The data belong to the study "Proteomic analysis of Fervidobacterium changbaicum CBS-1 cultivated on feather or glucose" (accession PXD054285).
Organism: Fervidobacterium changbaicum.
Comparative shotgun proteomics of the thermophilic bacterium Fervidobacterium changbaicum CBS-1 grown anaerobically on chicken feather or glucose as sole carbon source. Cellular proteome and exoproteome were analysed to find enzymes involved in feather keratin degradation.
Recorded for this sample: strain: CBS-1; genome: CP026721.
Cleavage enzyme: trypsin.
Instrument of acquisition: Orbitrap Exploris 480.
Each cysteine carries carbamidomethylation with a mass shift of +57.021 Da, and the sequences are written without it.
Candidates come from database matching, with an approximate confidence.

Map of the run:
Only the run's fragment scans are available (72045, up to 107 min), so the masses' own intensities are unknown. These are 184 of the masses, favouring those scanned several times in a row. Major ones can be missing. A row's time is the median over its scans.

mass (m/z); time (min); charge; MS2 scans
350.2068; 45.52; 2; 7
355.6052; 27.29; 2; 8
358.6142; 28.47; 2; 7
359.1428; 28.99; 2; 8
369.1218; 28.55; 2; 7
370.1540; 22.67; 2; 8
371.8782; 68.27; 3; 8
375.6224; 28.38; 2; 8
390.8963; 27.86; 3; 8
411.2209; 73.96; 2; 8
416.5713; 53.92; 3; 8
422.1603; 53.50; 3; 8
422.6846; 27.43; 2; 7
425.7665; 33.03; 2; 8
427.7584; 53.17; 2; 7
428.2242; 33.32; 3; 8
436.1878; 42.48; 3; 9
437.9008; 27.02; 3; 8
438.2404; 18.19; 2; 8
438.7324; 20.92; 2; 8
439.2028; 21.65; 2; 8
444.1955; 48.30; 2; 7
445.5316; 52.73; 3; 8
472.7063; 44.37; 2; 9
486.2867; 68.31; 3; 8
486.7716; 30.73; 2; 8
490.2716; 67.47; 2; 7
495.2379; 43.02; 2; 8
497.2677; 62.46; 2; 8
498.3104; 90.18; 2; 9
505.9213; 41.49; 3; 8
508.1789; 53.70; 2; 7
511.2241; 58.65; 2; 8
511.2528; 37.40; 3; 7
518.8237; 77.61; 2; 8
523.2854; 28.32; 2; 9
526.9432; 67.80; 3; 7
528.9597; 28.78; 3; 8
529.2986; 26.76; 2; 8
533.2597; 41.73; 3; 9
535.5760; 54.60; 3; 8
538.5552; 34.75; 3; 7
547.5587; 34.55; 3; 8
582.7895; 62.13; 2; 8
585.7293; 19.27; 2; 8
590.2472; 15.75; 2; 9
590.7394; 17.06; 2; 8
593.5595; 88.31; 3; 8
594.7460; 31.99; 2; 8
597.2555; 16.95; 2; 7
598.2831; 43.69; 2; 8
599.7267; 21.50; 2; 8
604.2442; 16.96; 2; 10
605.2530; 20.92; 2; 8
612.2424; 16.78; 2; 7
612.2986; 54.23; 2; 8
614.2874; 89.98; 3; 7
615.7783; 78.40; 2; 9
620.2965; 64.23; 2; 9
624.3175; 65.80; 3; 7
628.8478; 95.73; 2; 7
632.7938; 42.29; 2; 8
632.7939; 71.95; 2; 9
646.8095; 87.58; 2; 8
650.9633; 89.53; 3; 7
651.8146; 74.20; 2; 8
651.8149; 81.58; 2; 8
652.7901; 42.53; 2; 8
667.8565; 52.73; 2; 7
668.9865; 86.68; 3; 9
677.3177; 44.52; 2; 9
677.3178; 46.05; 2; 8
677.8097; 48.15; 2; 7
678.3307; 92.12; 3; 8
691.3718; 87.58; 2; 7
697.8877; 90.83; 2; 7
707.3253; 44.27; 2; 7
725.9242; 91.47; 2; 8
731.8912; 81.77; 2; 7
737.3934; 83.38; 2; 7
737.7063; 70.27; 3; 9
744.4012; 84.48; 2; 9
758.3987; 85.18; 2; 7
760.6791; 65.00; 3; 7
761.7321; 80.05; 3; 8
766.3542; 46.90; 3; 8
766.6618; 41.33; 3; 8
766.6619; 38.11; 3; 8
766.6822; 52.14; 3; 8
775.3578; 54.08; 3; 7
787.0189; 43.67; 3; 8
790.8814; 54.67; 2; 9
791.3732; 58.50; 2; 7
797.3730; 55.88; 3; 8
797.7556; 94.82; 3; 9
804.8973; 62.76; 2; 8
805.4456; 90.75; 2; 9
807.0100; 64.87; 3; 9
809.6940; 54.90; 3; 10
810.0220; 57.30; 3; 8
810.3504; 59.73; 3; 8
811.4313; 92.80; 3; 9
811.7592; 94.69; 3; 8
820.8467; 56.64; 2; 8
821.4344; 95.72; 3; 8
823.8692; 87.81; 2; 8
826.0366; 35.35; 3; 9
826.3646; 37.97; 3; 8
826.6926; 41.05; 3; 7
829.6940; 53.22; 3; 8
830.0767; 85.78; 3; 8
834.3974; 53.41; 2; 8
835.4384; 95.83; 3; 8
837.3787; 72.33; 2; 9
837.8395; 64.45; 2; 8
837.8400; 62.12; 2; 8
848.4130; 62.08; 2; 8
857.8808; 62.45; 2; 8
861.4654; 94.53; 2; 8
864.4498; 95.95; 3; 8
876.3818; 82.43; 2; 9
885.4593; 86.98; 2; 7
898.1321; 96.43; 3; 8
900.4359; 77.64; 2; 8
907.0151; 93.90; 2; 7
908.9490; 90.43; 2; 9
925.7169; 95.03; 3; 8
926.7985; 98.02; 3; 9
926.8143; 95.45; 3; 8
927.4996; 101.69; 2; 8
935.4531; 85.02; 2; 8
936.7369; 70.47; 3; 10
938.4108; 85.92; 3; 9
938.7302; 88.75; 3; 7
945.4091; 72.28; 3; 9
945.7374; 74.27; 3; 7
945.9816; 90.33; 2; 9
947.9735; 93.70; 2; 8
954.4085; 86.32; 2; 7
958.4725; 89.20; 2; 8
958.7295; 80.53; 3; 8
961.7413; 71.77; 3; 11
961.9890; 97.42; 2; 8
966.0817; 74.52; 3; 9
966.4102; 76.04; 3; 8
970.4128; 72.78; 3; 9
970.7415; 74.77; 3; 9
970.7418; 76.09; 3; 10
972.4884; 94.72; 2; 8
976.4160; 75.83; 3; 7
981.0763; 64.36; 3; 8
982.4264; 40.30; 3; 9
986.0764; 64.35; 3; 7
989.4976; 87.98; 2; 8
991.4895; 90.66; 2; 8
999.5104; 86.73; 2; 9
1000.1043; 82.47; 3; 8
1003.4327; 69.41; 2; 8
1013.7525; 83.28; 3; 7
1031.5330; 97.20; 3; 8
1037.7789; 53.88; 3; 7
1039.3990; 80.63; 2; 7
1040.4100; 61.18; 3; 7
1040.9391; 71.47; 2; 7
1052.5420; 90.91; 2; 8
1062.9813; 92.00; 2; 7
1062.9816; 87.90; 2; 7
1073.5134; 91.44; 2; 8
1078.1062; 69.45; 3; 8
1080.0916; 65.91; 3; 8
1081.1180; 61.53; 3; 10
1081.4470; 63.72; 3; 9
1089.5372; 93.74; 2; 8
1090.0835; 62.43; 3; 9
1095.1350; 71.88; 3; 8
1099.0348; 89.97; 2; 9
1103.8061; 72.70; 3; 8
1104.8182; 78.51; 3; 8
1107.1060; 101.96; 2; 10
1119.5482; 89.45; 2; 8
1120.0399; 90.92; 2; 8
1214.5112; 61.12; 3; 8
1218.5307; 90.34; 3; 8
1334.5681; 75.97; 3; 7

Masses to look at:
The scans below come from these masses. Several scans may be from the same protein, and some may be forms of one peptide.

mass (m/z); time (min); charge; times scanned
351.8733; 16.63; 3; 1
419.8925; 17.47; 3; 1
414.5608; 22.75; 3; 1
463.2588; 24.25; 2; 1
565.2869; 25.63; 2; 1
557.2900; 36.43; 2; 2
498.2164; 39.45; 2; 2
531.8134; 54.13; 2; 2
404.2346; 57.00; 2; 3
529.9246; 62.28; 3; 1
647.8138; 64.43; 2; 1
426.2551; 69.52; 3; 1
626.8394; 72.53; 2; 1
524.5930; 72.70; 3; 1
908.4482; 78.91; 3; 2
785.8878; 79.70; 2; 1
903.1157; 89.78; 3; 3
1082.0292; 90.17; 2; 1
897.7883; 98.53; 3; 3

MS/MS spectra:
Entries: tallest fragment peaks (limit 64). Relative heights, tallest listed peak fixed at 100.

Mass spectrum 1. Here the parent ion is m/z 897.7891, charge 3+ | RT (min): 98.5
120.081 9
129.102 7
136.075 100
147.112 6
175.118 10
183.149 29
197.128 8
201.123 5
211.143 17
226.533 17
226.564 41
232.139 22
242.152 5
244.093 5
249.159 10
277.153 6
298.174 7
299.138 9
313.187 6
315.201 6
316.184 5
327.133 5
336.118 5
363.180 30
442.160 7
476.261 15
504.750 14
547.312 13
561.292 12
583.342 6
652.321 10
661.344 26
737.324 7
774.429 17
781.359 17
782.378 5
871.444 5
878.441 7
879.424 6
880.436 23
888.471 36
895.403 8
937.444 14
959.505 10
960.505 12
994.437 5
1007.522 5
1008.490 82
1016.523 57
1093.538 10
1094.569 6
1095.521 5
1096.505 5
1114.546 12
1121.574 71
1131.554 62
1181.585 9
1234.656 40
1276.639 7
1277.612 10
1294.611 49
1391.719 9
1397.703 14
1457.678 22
Peak identities: y1 (175.118), y2 (232.139), y3 (363.180), y4 (476.261), y6 (661.344), y7 (774.429), y8 (888.471), y9 (959.505), y10 (1016.523), y11 (1131.554), y12 (1294.611), y13 (1457.678), b3 (313.187), b6 (652.321), b7 (781.359), b8 (880.436), b9 (937.444), b10 (1008.490), b10^2 (504.750), b11 (1121.574), b11^2 (561.292), b12 (1234.656), b13 (1397.703), y8-NH3 (871.444), DGA internal (244.093), LY-CO internal (249.159), LY internal (277.153), YY-CO internal (299.138), YY internal (327.133), YDG internal (336.118), YYD internal (442.160), imm. Y (136.075), y9 isotope (960.505)
Leading candidate: IAQMAHEVGALLYYDGANLNAIMGR - 90%
Protein: Probable glycine dehydrogenase (decarboxylating) subunit 2 (gcvPB, A0ABX5QRC0)

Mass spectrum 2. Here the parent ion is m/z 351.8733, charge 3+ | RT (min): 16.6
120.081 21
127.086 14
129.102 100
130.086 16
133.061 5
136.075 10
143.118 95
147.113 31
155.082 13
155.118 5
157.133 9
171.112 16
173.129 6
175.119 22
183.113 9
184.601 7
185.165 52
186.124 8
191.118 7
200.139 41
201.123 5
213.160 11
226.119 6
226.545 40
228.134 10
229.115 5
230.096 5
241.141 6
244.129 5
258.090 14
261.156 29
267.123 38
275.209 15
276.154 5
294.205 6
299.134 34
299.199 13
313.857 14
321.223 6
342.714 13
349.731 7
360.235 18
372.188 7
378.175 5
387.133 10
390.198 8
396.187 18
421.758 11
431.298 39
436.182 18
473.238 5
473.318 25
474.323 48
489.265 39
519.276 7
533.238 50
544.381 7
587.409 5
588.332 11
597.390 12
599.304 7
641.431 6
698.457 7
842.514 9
Peak identities: y1 (147.113), y2 (275.209), y4 (431.298), y5 (544.381), y6 (641.431), y6^2 (321.223), y7 (698.457), y7^2 (349.731), y9 (842.514), y9^2 (421.758), y10^3 (313.857), y1-H2O (129.102), y1-NH3 (130.086)
Leading candidate: GGPGSGPIGVKK - 90%
Protein: Probable glycine dehydrogenase (decarboxylating) subunit 2 (gcvPB, A0ABX5QRC0)

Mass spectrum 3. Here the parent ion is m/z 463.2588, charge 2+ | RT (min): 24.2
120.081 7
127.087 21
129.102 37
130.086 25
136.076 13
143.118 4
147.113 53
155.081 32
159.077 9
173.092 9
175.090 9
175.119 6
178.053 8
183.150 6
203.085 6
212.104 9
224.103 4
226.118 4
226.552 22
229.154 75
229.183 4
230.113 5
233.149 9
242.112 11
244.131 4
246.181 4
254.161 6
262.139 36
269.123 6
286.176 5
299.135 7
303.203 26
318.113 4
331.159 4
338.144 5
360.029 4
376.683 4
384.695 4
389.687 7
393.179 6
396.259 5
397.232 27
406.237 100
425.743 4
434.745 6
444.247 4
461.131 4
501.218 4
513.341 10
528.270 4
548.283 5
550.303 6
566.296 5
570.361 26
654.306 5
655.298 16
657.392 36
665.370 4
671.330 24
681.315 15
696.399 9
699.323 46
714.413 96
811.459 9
Relative to scan 2, the neutral mass is about 128.10 Da lighter. Recurring here: scan 2's y1. Moved by the same mass: scan 2's y4 to 303.203 (y3 here), y6 to 513.341 (y5 here), y7 to 570.361 (y6 here), y9 to 714.413 (y8 here).
Peak identities: y1 (147.113), y2 (246.181), y3 (303.203), y5 (513.341), y6 (570.361), y7 (657.392), y8 (714.413), y9 (811.459), y9^2 (406.237), y10^2 (434.745), b3 (212.104), b4 (269.123), y1-H2O (129.102), y1-NH3 (130.086), y2-NH3 (229.154), y3-NH3 (286.176), y8-H2O (696.399), y9-H2O^2 (397.232), y10-H2O^2 (425.743), b5-H2O (338.144), GP-CO internal (127.087), GP internal (155.081), PGS-H2O internal (224.103), PGS internal (242.112), GPGS internal (299.135)
Leading candidate: GGPGSGPIGVK - 99%
Protein: Probable glycine dehydrogenase (decarboxylating) subunit 2 (gcvPB, A0ABX5QRC0)

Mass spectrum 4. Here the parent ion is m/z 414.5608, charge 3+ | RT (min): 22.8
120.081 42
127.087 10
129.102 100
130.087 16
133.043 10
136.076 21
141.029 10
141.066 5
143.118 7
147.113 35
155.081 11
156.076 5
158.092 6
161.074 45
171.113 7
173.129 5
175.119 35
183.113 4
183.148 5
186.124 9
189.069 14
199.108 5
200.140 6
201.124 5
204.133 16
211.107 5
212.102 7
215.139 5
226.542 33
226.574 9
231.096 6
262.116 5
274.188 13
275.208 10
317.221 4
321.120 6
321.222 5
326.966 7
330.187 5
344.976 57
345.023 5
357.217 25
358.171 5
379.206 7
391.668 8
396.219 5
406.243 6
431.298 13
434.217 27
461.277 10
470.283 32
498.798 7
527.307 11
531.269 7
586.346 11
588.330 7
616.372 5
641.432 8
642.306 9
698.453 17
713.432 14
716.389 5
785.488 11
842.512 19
Against scan 2, the neutral mass is about 188.06 Da heavier. Shared peaks include scan 2's y1, y2, y4, y6, y6^2, y7 and y9.
Peak identities: y1 (147.113), y2 (275.208), y4 (431.298), y6 (641.432), y6^2 (321.222), y7 (698.453), y8 (785.488), y9 (842.512), y10^2 (470.283), y11^2 (498.798), y12^2 (527.307), b2 (189.069), y1-H2O (129.102), y1-NH3 (130.087), y10-H2O^2 (461.277), a2 (161.074), GGP internal (212.102)
Leading candidate: GMGGPGSGPIGVKK - 99%
Protein: Probable glycine dehydrogenase (decarboxylating) subunit 2 (gcvPB, A0ABX5QRC0)

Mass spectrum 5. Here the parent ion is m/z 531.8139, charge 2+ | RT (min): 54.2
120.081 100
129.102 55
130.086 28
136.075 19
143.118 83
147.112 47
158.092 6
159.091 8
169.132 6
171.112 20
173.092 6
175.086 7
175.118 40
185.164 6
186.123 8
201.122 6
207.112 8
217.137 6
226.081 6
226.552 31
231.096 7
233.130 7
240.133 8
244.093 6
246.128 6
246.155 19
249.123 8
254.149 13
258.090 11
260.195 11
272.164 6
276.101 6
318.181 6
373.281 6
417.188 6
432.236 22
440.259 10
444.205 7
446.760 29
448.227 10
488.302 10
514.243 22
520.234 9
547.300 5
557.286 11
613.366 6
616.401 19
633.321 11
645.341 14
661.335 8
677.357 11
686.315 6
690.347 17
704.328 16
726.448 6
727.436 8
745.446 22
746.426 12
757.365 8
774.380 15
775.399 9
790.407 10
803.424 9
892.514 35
Peak identities: y1 (147.112), y2 (260.195), y3 (373.281), y4 (488.302), y5 (616.401), y6 (745.446), y7 (892.514), y7^2 (446.760), b2 (171.112), b3 (318.181), b6 (690.347), b7 (803.424), y1-H2O (129.102), y1-NH3 (130.086), y6-H2O (727.436), a2 (143.118), imm. F (120.081)
Leading candidate: GLFEKDILK - 99%
Protein: Probable glycine dehydrogenase (decarboxylating) subunit 2 (gcvPB, A0ABX5QRC0)

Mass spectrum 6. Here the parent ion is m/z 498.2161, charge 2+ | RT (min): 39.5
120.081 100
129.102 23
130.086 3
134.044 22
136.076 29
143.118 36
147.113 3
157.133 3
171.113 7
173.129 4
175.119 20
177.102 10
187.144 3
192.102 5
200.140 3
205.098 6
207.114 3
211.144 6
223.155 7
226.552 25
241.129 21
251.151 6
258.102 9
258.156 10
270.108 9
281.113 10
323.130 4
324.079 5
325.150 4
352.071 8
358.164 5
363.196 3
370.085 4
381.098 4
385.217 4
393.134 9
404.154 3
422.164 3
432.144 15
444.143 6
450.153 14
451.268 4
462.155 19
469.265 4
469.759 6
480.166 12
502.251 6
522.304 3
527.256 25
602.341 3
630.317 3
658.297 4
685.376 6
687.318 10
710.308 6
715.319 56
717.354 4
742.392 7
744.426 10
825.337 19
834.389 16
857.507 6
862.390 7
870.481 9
Peak identities: y1 (134.044), y2 (281.113), b2 (258.156), b5 (527.256), b6 (658.297), b7 (715.319), b7^2 (358.164), b8 (862.390), b2-NH3 (241.129), a8 (834.389), PGD internal (270.108), imm. F (120.081)
Leading candidate: TRPGDMGFD - 98%
Protein: Probable glycine dehydrogenase (decarboxylating) subunit 2 (gcvPB, A0ABX5QRC0)

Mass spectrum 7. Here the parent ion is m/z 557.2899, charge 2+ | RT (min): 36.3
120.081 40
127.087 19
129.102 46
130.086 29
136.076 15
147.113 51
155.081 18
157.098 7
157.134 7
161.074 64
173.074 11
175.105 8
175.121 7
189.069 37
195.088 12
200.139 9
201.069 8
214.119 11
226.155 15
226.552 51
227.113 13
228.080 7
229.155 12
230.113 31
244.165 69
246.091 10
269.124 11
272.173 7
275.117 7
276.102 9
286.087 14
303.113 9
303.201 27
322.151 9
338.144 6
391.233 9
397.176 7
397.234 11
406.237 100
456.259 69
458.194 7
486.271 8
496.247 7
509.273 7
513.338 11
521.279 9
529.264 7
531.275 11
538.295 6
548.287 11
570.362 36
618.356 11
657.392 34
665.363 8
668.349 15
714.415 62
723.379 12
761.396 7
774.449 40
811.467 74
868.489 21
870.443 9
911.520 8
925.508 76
Relative to scan 4, this peptide measures about 128.10 Da lighter. Shared peaks include that scan's b2 and y1. Moved by the same mass: scan 4's y4 to 303.201 (y3 here), y6 to 513.338 (y5 here), y7 to 570.362 (y6 here), y8 to 657.392 (y7 here), y9 to 714.415 (y8 here).
Peak identities: y1 (147.113), y3 (303.201), y5 (513.338), y6 (570.362), y7 (657.392), y8 (714.415), y9 (811.467), y9^2 (406.237), y10 (868.489), y11 (925.508), b2 (189.069), b3 (246.091), b4 (303.113), y1-H2O (129.102), y1-NH3 (130.086), y2-NH3 (229.155), y9-H2O^2 (397.234), b3-H2O (228.080), a2 (161.074), a4 (275.117), precursor-H2O^2 (548.287), GP-CO internal (127.087), GP internal (155.081), GV internal (157.098), GGPG internal (269.124), PGSGPI internal (509.273)
Leading candidate: GMGGPGSGPIGVK - 99%
Protein: Probable glycine dehydrogenase (decarboxylating) subunit 2 (gcvPB, A0ABX5QRC0)

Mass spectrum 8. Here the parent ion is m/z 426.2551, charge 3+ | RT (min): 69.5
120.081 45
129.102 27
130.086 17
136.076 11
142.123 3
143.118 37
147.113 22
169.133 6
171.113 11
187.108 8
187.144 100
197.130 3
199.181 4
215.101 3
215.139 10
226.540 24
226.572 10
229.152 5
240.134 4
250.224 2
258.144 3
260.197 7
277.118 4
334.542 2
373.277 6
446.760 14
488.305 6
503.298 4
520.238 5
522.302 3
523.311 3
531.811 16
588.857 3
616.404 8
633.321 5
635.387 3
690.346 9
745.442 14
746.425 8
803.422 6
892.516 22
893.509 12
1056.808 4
Against scan 5, this peptide measures about 214.13 Da heavier. Shared peaks include scan 5's y1, y2, y3, y4, y5, y6, y7 and y7^2.
Peak identities: y1 (147.113), y2 (260.197), y3 (373.277), y3^2 (187.144), y4 (488.305), y5 (616.404), y6 (745.442), y7 (892.516), y7^2 (446.760), y8^2 (503.298), y9^2 (531.811), b2 (215.139), y1-H2O (129.102), y1-NH3 (130.086), b2-H2O (197.130), LG-CO internal (143.118), LG internal (171.113), EK-H2O internal (240.134), EK internal (258.144), FE internal (277.118), FEKD internal (520.238), imm. F (120.081)
Leading candidate: TLGLFEKDILK - 99%
Protein: Probable glycine dehydrogenase (decarboxylating) subunit 2 (gcvPB, A0ABX5QRC0)

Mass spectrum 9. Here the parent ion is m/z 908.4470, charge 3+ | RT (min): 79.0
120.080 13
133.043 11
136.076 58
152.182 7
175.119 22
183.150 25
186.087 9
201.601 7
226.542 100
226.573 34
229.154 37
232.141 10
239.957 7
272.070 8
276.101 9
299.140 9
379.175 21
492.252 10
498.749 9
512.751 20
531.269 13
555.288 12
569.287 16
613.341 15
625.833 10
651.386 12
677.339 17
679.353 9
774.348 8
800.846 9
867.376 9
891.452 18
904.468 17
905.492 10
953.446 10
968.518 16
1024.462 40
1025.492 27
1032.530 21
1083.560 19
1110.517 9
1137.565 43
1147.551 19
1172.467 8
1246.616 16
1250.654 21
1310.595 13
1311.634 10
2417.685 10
Peak identities: y1 (175.119), y2 (232.141), y3 (379.175), y4 (492.252), y6 (677.339), y8 (904.468), y10 (1032.530), y11 (1147.551), y12 (1310.595), b5 (531.269), b9 (953.446), b10^2 (512.751), b11 (1137.565), b11^2 (569.287), b12 (1250.654), b12^2 (625.833), b23^2 (1246.616), y6-CH4SO (613.341), y11-CH4SO (1083.560), AN internal (186.087), QM(ox) internal (276.101), imm. Y (136.076)
Leading candidate: IAQM(ox)AHEVGALLYYDGANLNAIM(ox)GR - 99%
Protein: Probable glycine dehydrogenase (decarboxylating) subunit 2 (gcvPB, A0ABX5QRC0)

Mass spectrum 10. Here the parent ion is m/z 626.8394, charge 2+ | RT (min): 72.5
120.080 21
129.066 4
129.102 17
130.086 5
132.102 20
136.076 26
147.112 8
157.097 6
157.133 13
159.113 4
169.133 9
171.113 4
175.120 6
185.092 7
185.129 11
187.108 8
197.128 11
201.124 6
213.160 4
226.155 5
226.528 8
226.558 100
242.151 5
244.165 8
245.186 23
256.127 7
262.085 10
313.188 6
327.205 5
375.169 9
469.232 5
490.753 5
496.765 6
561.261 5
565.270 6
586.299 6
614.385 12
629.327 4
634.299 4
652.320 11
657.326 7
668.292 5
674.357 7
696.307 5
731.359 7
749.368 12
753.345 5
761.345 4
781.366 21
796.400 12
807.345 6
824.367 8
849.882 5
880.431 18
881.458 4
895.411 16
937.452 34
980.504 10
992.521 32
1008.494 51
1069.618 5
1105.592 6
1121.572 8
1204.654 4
Against scan 1, the neutral mass is about 1438.68 Da lighter. Recurring here: that scan's b3, b6, b7, b8, b9, b10 and b11.
Peak identities: y1 (132.102), y2 (245.186), b2 (185.129), b3 (313.188), b6 (652.320), b7 (781.366), b8 (880.431), b9 (937.452), b9^2 (469.232), b10 (1008.494), b11 (1121.572), a2 (157.133), a10 (980.504), GAL internal (242.151)
Leading candidate: IAQMAHEVGALL - 99%
Protein: Probable glycine dehydrogenase (decarboxylating) subunit 2 (gcvPB, A0ABX5QRC0)

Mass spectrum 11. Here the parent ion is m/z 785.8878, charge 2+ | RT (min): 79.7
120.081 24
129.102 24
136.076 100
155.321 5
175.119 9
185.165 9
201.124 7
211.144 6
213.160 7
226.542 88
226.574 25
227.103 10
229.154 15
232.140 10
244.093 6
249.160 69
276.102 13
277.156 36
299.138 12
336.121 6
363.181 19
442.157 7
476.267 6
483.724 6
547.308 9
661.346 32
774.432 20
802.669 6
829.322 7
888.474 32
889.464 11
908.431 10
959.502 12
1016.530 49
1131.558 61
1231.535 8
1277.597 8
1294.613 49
Compared with scan 1, the neutral mass is about 1120.58 Da lighter. Recurring here: that scan's y4, y6, y7, y8, y9, y10, y11 and y12.
Peak identities: y1 (175.119), y2 (232.140), y3 (363.181), y4 (476.267), y5 (547.308), y6 (661.346), y7 (774.432), y8 (888.474), y9 (959.502), y10 (1016.530), y11 (1131.558), y12 (1294.613), b2 (277.156), y12-NH3 (1277.597), a2 (249.160), DGA internal (244.093), YDG internal (336.121), imm. Y (136.076)
Leading candidate: LYYDGANLNAIMGR - 99%
Protein: Probable glycine dehydrogenase (decarboxylating) subunit 2 (gcvPB, A0ABX5QRC0)

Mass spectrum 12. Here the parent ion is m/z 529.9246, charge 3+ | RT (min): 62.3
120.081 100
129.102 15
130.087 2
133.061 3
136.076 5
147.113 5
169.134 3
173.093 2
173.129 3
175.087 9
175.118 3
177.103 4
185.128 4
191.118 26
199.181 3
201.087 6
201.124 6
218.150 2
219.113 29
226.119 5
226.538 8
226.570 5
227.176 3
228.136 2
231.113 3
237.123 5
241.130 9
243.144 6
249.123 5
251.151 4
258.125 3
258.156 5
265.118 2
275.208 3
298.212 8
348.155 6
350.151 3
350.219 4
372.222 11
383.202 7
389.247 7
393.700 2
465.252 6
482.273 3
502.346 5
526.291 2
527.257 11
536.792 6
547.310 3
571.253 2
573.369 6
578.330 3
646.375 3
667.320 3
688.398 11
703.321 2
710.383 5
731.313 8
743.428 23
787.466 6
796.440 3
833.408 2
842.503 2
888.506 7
Peak identities: y1 (133.061), y3 (383.202), y4 (482.273), y6 (710.383), b2 (258.156), b5 (527.257), b7 (731.313), y2-H2O (228.136), y5-NH3 (578.330), b2-NH3 (241.130), b7-CH4SO (667.320), a7 (703.321), IVH internal (350.219), imm. F (120.081)
Leading candidate: TRPGDM(ox)GFDIVHLN - 90%
Protein: Probable glycine dehydrogenase (decarboxylating) subunit 2 (gcvPB, A0ABX5QRC0)

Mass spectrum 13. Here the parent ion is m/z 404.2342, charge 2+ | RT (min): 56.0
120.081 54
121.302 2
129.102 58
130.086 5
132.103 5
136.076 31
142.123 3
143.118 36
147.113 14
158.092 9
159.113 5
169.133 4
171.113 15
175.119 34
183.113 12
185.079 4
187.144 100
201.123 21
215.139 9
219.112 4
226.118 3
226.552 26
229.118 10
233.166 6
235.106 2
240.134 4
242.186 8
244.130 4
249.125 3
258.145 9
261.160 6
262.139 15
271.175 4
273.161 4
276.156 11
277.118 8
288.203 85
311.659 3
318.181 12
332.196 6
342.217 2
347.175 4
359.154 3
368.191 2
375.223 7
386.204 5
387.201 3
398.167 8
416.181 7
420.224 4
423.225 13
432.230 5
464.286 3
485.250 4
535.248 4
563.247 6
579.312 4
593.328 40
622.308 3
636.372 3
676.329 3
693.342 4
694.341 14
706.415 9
Compared with scan 8, the neutral mass is about 469.29 Da lighter. The peaks in common include scan 8's b2 and y1. Moved by the same mass: scan 8's y6 to 276.156 (y2 here), y7 to 423.225 (y3 here).
Peak identities: y1 (147.113), y2 (276.156), y3 (423.225), y5 (593.328), y6 (706.415), b2 (215.139), y1-H2O (129.102), y1-NH3 (130.086), y2-H2O (258.145), a2 (187.144), GLF internal (318.181), imm. F (120.081)
Leading candidate: TLGLFEK - 95%
Protein: Probable glycine dehydrogenase (decarboxylating) subunit 2 (gcvPB, A0ABX5QRC0)

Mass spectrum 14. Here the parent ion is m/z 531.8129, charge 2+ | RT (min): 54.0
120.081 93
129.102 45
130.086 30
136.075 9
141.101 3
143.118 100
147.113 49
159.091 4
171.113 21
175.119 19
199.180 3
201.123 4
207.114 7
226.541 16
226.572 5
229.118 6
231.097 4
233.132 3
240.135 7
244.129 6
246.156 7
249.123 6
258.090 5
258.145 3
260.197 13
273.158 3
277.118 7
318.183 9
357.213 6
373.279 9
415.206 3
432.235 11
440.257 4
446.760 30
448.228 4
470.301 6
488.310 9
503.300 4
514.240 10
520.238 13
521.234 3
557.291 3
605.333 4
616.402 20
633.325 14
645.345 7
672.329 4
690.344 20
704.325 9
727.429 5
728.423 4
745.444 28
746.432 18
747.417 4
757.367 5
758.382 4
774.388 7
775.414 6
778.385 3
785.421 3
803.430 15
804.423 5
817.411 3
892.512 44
The same precursor as scan 5 and at about the same time. Shared peaks include that scan's y1, y2, y3, y4, y5, y6, y7 and y7^2.
Peak identities: y1 (147.113), y2 (260.197), y3 (373.279), y4 (488.310), y5 (616.402), y6 (745.444), y7 (892.512), y7^2 (446.760), y8^2 (503.300), b2 (171.113), b3 (318.183), b6 (690.344), b7 (803.430), y1-H2O (129.102), y1-NH3 (130.086), y4-H2O (470.301), y6-H2O (727.429), y6-NH3 (728.423), b6-H2O (672.329), b7-H2O (785.421), a2 (143.118), DI-CO internal (201.123), DI internal (229.118), EK-H2O internal (240.135), KD internal (244.129), FE-CO internal (249.123), EK internal (258.145), FE internal (277.118), KDI internal (357.213), FEKD internal (520.238), imm. F (120.081)
Leading candidate: GLFEKDILK - 99%
Protein: Probable glycine dehydrogenase (decarboxylating) subunit 2 (gcvPB, A0ABX5QRC0)

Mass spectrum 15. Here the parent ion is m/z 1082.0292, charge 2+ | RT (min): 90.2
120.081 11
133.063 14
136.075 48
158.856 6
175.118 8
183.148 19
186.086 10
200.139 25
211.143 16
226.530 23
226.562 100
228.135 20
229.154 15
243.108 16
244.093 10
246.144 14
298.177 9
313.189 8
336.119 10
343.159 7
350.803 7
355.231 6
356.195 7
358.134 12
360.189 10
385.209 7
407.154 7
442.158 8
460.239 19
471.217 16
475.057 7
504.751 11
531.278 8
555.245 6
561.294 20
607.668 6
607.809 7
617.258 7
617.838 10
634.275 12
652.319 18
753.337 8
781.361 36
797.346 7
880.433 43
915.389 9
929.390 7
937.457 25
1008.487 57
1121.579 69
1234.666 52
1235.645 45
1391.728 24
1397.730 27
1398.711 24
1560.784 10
Compared with scan 1, this peptide measures about 528.30 Da lighter. Recurring here: that scan's b8, b9, b10, b10^2, b11, b11^2, b12 and b13. Shifted by that mass: scan 1's y13 to 929.390 (y8 here).
Peak identities: y1 (133.063), y2 (246.144), y3 (360.189), y8 (929.390), b3 (313.189), b6 (652.319), b7 (781.361), b8 (880.433), b9 (937.457), b10 (1008.487), b10^2 (504.751), b11 (1121.579), b11^2 (561.294), b12 (1234.666), b12^2 (617.838), b13 (1397.730), b14 (1560.784), y2-H2O (228.135), y3-NH3 (343.159), y5-NH3 (471.217), AN internal (186.086), GAN internal (243.108), DGA internal (244.093), YDG internal (336.119), GANL internal (356.195), DGAN internal (358.134), YDGA internal (407.154), LYYD internal (555.245), imm. Y (136.075)
Leading candidate: IAQMAHEVGALLYYDGANLN - 99%
Protein: Probable glycine dehydrogenase (decarboxylating) subunit 2 (gcvPB, A0ABX5QRC0)

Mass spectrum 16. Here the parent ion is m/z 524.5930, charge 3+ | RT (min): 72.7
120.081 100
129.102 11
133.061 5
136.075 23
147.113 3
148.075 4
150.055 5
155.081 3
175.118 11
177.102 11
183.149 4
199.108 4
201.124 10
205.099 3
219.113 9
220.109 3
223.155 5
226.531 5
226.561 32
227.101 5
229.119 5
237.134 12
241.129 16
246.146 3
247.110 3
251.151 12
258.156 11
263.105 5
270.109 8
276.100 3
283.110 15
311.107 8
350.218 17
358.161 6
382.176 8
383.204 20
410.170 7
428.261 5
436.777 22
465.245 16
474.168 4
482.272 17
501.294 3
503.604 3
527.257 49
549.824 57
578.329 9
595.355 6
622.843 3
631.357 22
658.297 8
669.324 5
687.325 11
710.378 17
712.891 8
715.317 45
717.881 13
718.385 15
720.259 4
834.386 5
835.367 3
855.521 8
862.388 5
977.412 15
Compared with scan 12, this peptide measures about 15.99 Da lighter. Shared peaks include that scan's b2, b5, y1, y3, y4 and y6. Moved by the same mass: that scan's b7 to 715.317.
Peak identities: y1 (133.061), y2 (246.146), y3 (383.204), y4 (482.272), y5 (595.355), y6 (710.378), b2 (258.156), b5 (527.257), b6 (658.297), b7 (715.317), b7^2 (358.161), b8 (862.388), b9 (977.412), y2-NH3 (229.119), y4-NH3 (465.245), y5-NH3 (578.329), b2-NH3 (241.129), a7 (687.325), a8 (834.386), PG internal (155.081), GF-CO internal (177.102), GF internal (205.099), HL-CO internal (223.155), VH internal (237.134), HL internal (251.151), PGD internal (270.109), IVH internal (350.218), imm. F (120.081)
Leading candidate: TRPGDMGFDIVHLN - 99%
Protein: Probable glycine dehydrogenase (decarboxylating) subunit 2 (gcvPB, A0ABX5QRC0)

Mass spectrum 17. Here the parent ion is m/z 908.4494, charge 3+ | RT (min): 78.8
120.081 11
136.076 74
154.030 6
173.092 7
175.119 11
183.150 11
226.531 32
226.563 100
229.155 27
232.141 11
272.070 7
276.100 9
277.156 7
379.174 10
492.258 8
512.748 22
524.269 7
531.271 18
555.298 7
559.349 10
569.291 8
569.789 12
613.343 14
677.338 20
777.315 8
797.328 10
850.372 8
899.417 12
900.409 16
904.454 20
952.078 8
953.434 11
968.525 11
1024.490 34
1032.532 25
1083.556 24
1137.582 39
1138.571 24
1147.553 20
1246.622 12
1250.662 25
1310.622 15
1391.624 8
Same precursor as scan 9 and at about the same time. Recurring here: scan 9's y2, y3, y4, y6, y8, y10, y11 and y12.
Peak identities: y1 (175.119), y2 (232.141), y3 (379.174), y4 (492.258), y6 (677.338), y8 (904.454), y10 (1032.532), y11 (1147.553), y12 (1310.622), b9 (953.434), b10 (1024.490), b10^2 (512.748), b11 (1137.582), b11^2 (569.291), b12 (1250.662), b23^2 (1246.622), y6-CH4SO (613.343), y10-CH4SO (968.525), y11-CH4SO (1083.556), QM(ox) internal (276.100), LY internal (277.156), imm. Y (136.076)
Leading candidate: IAQM(ox)AHEVGALLYYDGANLNAIM(ox)GR - 99%
Protein: Probable glycine dehydrogenase (decarboxylating) subunit 2 (gcvPB, A0ABX5QRC0)

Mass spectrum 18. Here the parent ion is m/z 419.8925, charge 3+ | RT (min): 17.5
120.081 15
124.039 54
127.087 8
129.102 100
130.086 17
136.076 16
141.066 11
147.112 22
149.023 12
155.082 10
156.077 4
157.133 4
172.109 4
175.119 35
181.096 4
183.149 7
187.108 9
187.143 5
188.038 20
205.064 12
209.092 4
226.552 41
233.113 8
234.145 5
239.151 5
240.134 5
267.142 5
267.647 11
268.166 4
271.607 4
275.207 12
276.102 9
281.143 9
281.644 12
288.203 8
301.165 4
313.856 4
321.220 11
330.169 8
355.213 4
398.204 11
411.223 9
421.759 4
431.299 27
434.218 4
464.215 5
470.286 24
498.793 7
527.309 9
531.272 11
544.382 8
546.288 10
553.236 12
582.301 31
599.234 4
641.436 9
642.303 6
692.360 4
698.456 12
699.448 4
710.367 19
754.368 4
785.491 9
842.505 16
Compared with scan 4, this peptide measures about 16.00 Da heavier. Shared peaks include that scan's y6, y6^2, y7, y8, y9, y10^2, y11^2 and y12^2. Moved by the same mass: that scan's b2 to 205.064.
Peak identities: y1 (147.112), y2 (275.207), y4 (431.299), y5 (544.382), y6 (641.436), y6^2 (321.220), y7 (698.456), y8 (785.491), y9 (842.505), y9^2 (421.759), y10^2 (470.286), y11^2 (498.793), y12^2 (527.309), b2 (205.064), y1-H2O (129.102), y1-NH3 (130.086), b2-CH4SO (141.066), b8-CH4SO (553.236), b8-H2O (599.234), GPI internal (268.166)
Leading candidate: GM(ox)GGPGSGPIGVKK - 99%
Protein: Probable glycine dehydrogenase (decarboxylating) subunit 2 (gcvPB, A0ABX5QRC0)

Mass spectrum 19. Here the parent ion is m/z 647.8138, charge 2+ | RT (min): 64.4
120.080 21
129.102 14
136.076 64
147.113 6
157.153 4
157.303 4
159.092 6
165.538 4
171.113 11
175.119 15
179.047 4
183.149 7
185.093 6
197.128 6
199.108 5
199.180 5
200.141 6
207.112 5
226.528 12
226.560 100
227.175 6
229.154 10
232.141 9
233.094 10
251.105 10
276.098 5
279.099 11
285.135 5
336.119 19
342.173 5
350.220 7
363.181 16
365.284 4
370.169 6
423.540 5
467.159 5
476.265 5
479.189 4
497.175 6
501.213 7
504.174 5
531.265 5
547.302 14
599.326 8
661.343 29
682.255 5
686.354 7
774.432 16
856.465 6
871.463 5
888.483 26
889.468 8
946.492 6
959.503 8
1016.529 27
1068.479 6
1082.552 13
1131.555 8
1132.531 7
Relative to scan 11, the neutral mass is about 276.15 Da lighter. Recurring here: scan 11's y3, y4, y5, y6, y7, y9, y10 and y11.
Peak identities: y1 (175.119), y2 (232.141), y3 (363.181), y4 (476.265), y5 (547.302), y6 (661.343), y7 (774.432), y9 (959.503), y10 (1016.529), y11 (1131.555), b2 (279.099), b3 (336.119), b5-NH3 (504.174), a2 (251.105), imm. Y (136.076)
Leading candidate: YDGANLNAIMGR - 99%
Protein: Probable glycine dehydrogenase (decarboxylating) subunit 2 (gcvPB, A0ABX5QRC0)

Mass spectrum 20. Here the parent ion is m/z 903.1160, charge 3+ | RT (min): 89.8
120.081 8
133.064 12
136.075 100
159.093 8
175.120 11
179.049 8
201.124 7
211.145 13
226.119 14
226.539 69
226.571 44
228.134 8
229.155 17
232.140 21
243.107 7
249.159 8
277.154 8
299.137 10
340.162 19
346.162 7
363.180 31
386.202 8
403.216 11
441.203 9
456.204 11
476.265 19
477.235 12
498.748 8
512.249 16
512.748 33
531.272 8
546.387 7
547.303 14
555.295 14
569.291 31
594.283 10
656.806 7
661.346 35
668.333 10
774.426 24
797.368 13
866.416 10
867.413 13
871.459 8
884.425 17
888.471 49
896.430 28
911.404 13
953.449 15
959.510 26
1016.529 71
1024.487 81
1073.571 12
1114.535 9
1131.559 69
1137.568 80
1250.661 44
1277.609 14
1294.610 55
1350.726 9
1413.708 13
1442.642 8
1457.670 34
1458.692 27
Against scan 9, the neutral mass is about 15.99 Da lighter. Shared peaks include scan 9's b9, b10^2, b11, b11^2, b12, y1 and y2. Shifted by that mass: that scan's y3 to 363.180, y4 to 476.265, y6 to 661.346, y8 to 888.471, y10 to 1016.529.
Peak identities: y1 (175.120), y2 (232.140), y3 (363.180), y4 (476.265), y5 (547.303), y6 (661.346), y7 (774.426), y8 (888.471), y9 (959.510), y10 (1016.529), y11 (1131.559), y12 (1294.610), y13 (1457.670), b7 (797.368), b8 (896.430), b9 (953.449), b9^2 (477.235), b10 (1024.487), b10^2 (512.748), b11 (1137.568), b11^2 (569.291), b12 (1250.661), b13 (1413.708), y11-NH3 (1114.535), y12-NH3 (1277.609), b11-CH4SO (1073.571), b16-NH3^2 (866.416), NL internal (228.134), GAN internal (243.107), LY-CO internal (249.159), LY internal (277.154), imm. Y (136.075)
Leading candidate: IAQM(ox)AHEVGALLYYDGANLNAIMGR - 99%
Protein: Probable glycine dehydrogenase (decarboxylating) subunit 2 (gcvPB, A0ABX5QRC0)

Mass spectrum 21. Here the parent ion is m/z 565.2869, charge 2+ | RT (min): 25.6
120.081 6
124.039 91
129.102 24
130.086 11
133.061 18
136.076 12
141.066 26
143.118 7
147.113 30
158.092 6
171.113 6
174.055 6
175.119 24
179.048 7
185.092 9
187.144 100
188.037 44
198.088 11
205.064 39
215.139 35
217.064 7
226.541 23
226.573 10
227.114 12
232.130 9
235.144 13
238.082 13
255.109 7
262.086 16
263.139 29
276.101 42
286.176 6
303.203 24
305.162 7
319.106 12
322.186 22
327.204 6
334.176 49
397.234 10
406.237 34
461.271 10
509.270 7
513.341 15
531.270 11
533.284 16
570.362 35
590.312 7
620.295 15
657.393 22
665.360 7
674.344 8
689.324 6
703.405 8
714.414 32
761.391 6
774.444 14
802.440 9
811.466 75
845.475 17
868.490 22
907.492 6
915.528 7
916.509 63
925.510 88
Against scan 7, this peptide measures about 15.99 Da heavier. Shared peaks include scan 7's y5, y6, y7, y8, y9, y9^2, y10 and y11. Moved by the same mass: scan 7's b2 to 205.064, b3 to 262.086, b4 to 319.106.
Peak identities: y1 (147.113), y3 (303.203), y5 (513.341), y6 (570.362), y7 (657.393), y8 (714.414), y9 (811.466), y9^2 (406.237), y10 (868.490), y11 (925.510), b2 (205.064), b3 (262.086), b4 (319.106), y1-H2O (129.102), y1-NH3 (130.086), y3-NH3 (286.176), y9-H2O^2 (397.234), y11-H2O (907.492), b2-CH4SO (141.066), b3-CH4SO (198.088), b4-CH4SO (255.109), PGSGPI internal (509.270)
Leading candidate: GM(ox)GGPGSGPIGVK - 99%
Protein: Probable glycine dehydrogenase (decarboxylating) subunit 2 (gcvPB, A0ABX5QRC0)

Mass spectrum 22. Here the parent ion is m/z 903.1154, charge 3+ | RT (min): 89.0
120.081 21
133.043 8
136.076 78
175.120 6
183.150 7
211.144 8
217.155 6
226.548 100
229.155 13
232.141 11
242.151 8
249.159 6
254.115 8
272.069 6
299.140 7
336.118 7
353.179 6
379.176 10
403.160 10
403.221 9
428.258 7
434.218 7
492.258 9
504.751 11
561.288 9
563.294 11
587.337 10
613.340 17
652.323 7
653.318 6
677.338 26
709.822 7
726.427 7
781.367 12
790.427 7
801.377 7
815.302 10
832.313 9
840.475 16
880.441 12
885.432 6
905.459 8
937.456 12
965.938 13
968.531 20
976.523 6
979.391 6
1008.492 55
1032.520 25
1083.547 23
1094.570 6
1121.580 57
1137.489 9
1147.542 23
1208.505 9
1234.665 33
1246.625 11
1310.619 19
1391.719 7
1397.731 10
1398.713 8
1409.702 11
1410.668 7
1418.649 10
Compared with scan 9, the neutral mass is about 15.99 Da lighter. Recurring here: that scan's y1, y2, y3, y4, y6, y10, y11 and y12. Shifted by that mass, divided by the ion's charge: that scan's b9 to 937.456, b10^2 to 504.751, b11 to 1121.580, b11^2 to 561.288, b12 to 1234.665.
Peak identities: y1 (175.120), y2 (232.141), y3 (379.176), y4 (492.258), y5 (563.294), y6 (677.338), y7 (790.427), y10 (1032.520), y11 (1147.542), y12 (1310.619), b6 (652.323), b7 (781.367), b8 (880.441), b9 (937.456), b10 (1008.492), b10^2 (504.751), b11 (1121.580), b11^2 (561.288), b12 (1234.665), b13 (1397.731), y6-CH4SO (613.340), y7-CH4SO (726.427), y8-CH4SO (840.475), y10-CH4SO (968.531), y12-CH4SO (1246.625), y17-H2O^2 (905.459), GAL internal (242.151), YDG internal (336.118), imm. Y (136.076)
Leading candidate: IAQMAHEVGALLYYDGANLNAIM(ox)GR - 99%
Protein: Probable glycine dehydrogenase (decarboxylating) subunit 2 (gcvPB, A0ABX5QRC0)

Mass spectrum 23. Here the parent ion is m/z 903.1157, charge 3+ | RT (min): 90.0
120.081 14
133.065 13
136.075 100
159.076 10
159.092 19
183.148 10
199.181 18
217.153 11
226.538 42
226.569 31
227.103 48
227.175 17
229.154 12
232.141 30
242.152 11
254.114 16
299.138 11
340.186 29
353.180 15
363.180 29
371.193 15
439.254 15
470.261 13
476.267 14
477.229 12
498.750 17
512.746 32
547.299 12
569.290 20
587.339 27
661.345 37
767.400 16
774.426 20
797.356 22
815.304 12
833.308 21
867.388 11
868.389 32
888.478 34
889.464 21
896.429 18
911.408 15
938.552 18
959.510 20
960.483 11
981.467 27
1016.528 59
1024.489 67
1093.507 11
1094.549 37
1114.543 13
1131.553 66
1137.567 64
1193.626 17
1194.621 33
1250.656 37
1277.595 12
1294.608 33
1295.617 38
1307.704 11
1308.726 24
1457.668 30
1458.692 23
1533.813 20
The same precursor as scan 20 and at about the same time. Shared peaks include scan 20's y6, y7, y8, y9, y10, y11, y12 and y13.
Peak identities: y2 (232.141), y3 (363.180), y4 (476.267), y5 (547.299), y6 (661.345), y7 (774.426), y8 (888.478), y9 (959.510), y10 (1016.528), y11 (1131.553), y12 (1294.608), y13 (1457.668), b7 (797.356), b8 (896.429), b9^2 (477.229), b10 (1024.489), b10^2 (512.746), b11 (1137.567), b11^2 (569.290), b12 (1250.656), y11-NH3 (1114.543), y12-NH3 (1277.595), b10-CH4SO (960.483), LL-CO internal (199.181), LL internal (227.175), GAL internal (242.152), imm. Y (136.075), y12 isotope (1295.617)
Leading candidate: IAQM(ox)AHEVGALLYYDGANLNAIMGR - 99%
Protein: Probable glycine dehydrogenase (decarboxylating) subunit 2 (gcvPB, A0ABX5QRC0)

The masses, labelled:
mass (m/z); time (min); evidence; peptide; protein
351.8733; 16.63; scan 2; GGPGSGPIGVKK; gcvPB
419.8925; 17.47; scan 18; GM(ox)GGPGSGPIGVKK; gcvPB
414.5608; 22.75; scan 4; GMGGPGSGPIGVKK; gcvPB
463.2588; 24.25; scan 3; GGPGSGPIGVK; gcvPB
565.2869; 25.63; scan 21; GM(ox)GGPGSGPIGVK; gcvPB
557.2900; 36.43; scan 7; GMGGPGSGPIGVK; gcvPB
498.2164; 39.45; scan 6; TRPGDMGFD; gcvPB
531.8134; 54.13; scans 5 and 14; GLFEKDILK; gcvPB
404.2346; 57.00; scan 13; TLGLFEK; gcvPB
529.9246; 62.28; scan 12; TRPGDM(ox)GFDIVHLN; gcvPB
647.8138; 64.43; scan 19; YDGANLNAIMGR; gcvPB
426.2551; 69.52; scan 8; TLGLFEKDILK; gcvPB
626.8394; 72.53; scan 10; IAQMAHEVGALL; gcvPB
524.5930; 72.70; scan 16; TRPGDMGFDIVHLN; gcvPB
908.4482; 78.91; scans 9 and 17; IAQM(ox)AHEVGALLYYDGANLNAIM(ox)GR; gcvPB
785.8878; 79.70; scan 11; LYYDGANLNAIMGR; gcvPB
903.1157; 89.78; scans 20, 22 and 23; IAQM(ox)AHEVGALLYYDGANLNAIMGR; gcvPB
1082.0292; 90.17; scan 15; IAQMAHEVGALLYYDGANLN; gcvPB
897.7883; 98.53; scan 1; IAQMAHEVGALLYYDGANLNAIMGR; gcvPB

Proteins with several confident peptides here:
- Scans 1, 2, 3, 4, 5, 6, 7, 8, 9, 10, 11, 12, 13, 14, 15, 16, 17, 18, 19, 20, 21, 22 and 23: 14 peptides of Probable glycine dehydrogenase (decarboxylating) subunit 2 (gcvPB, A0ABX5QRC0). These scans cover residues 212-261 and 271-284 of its 477 residues.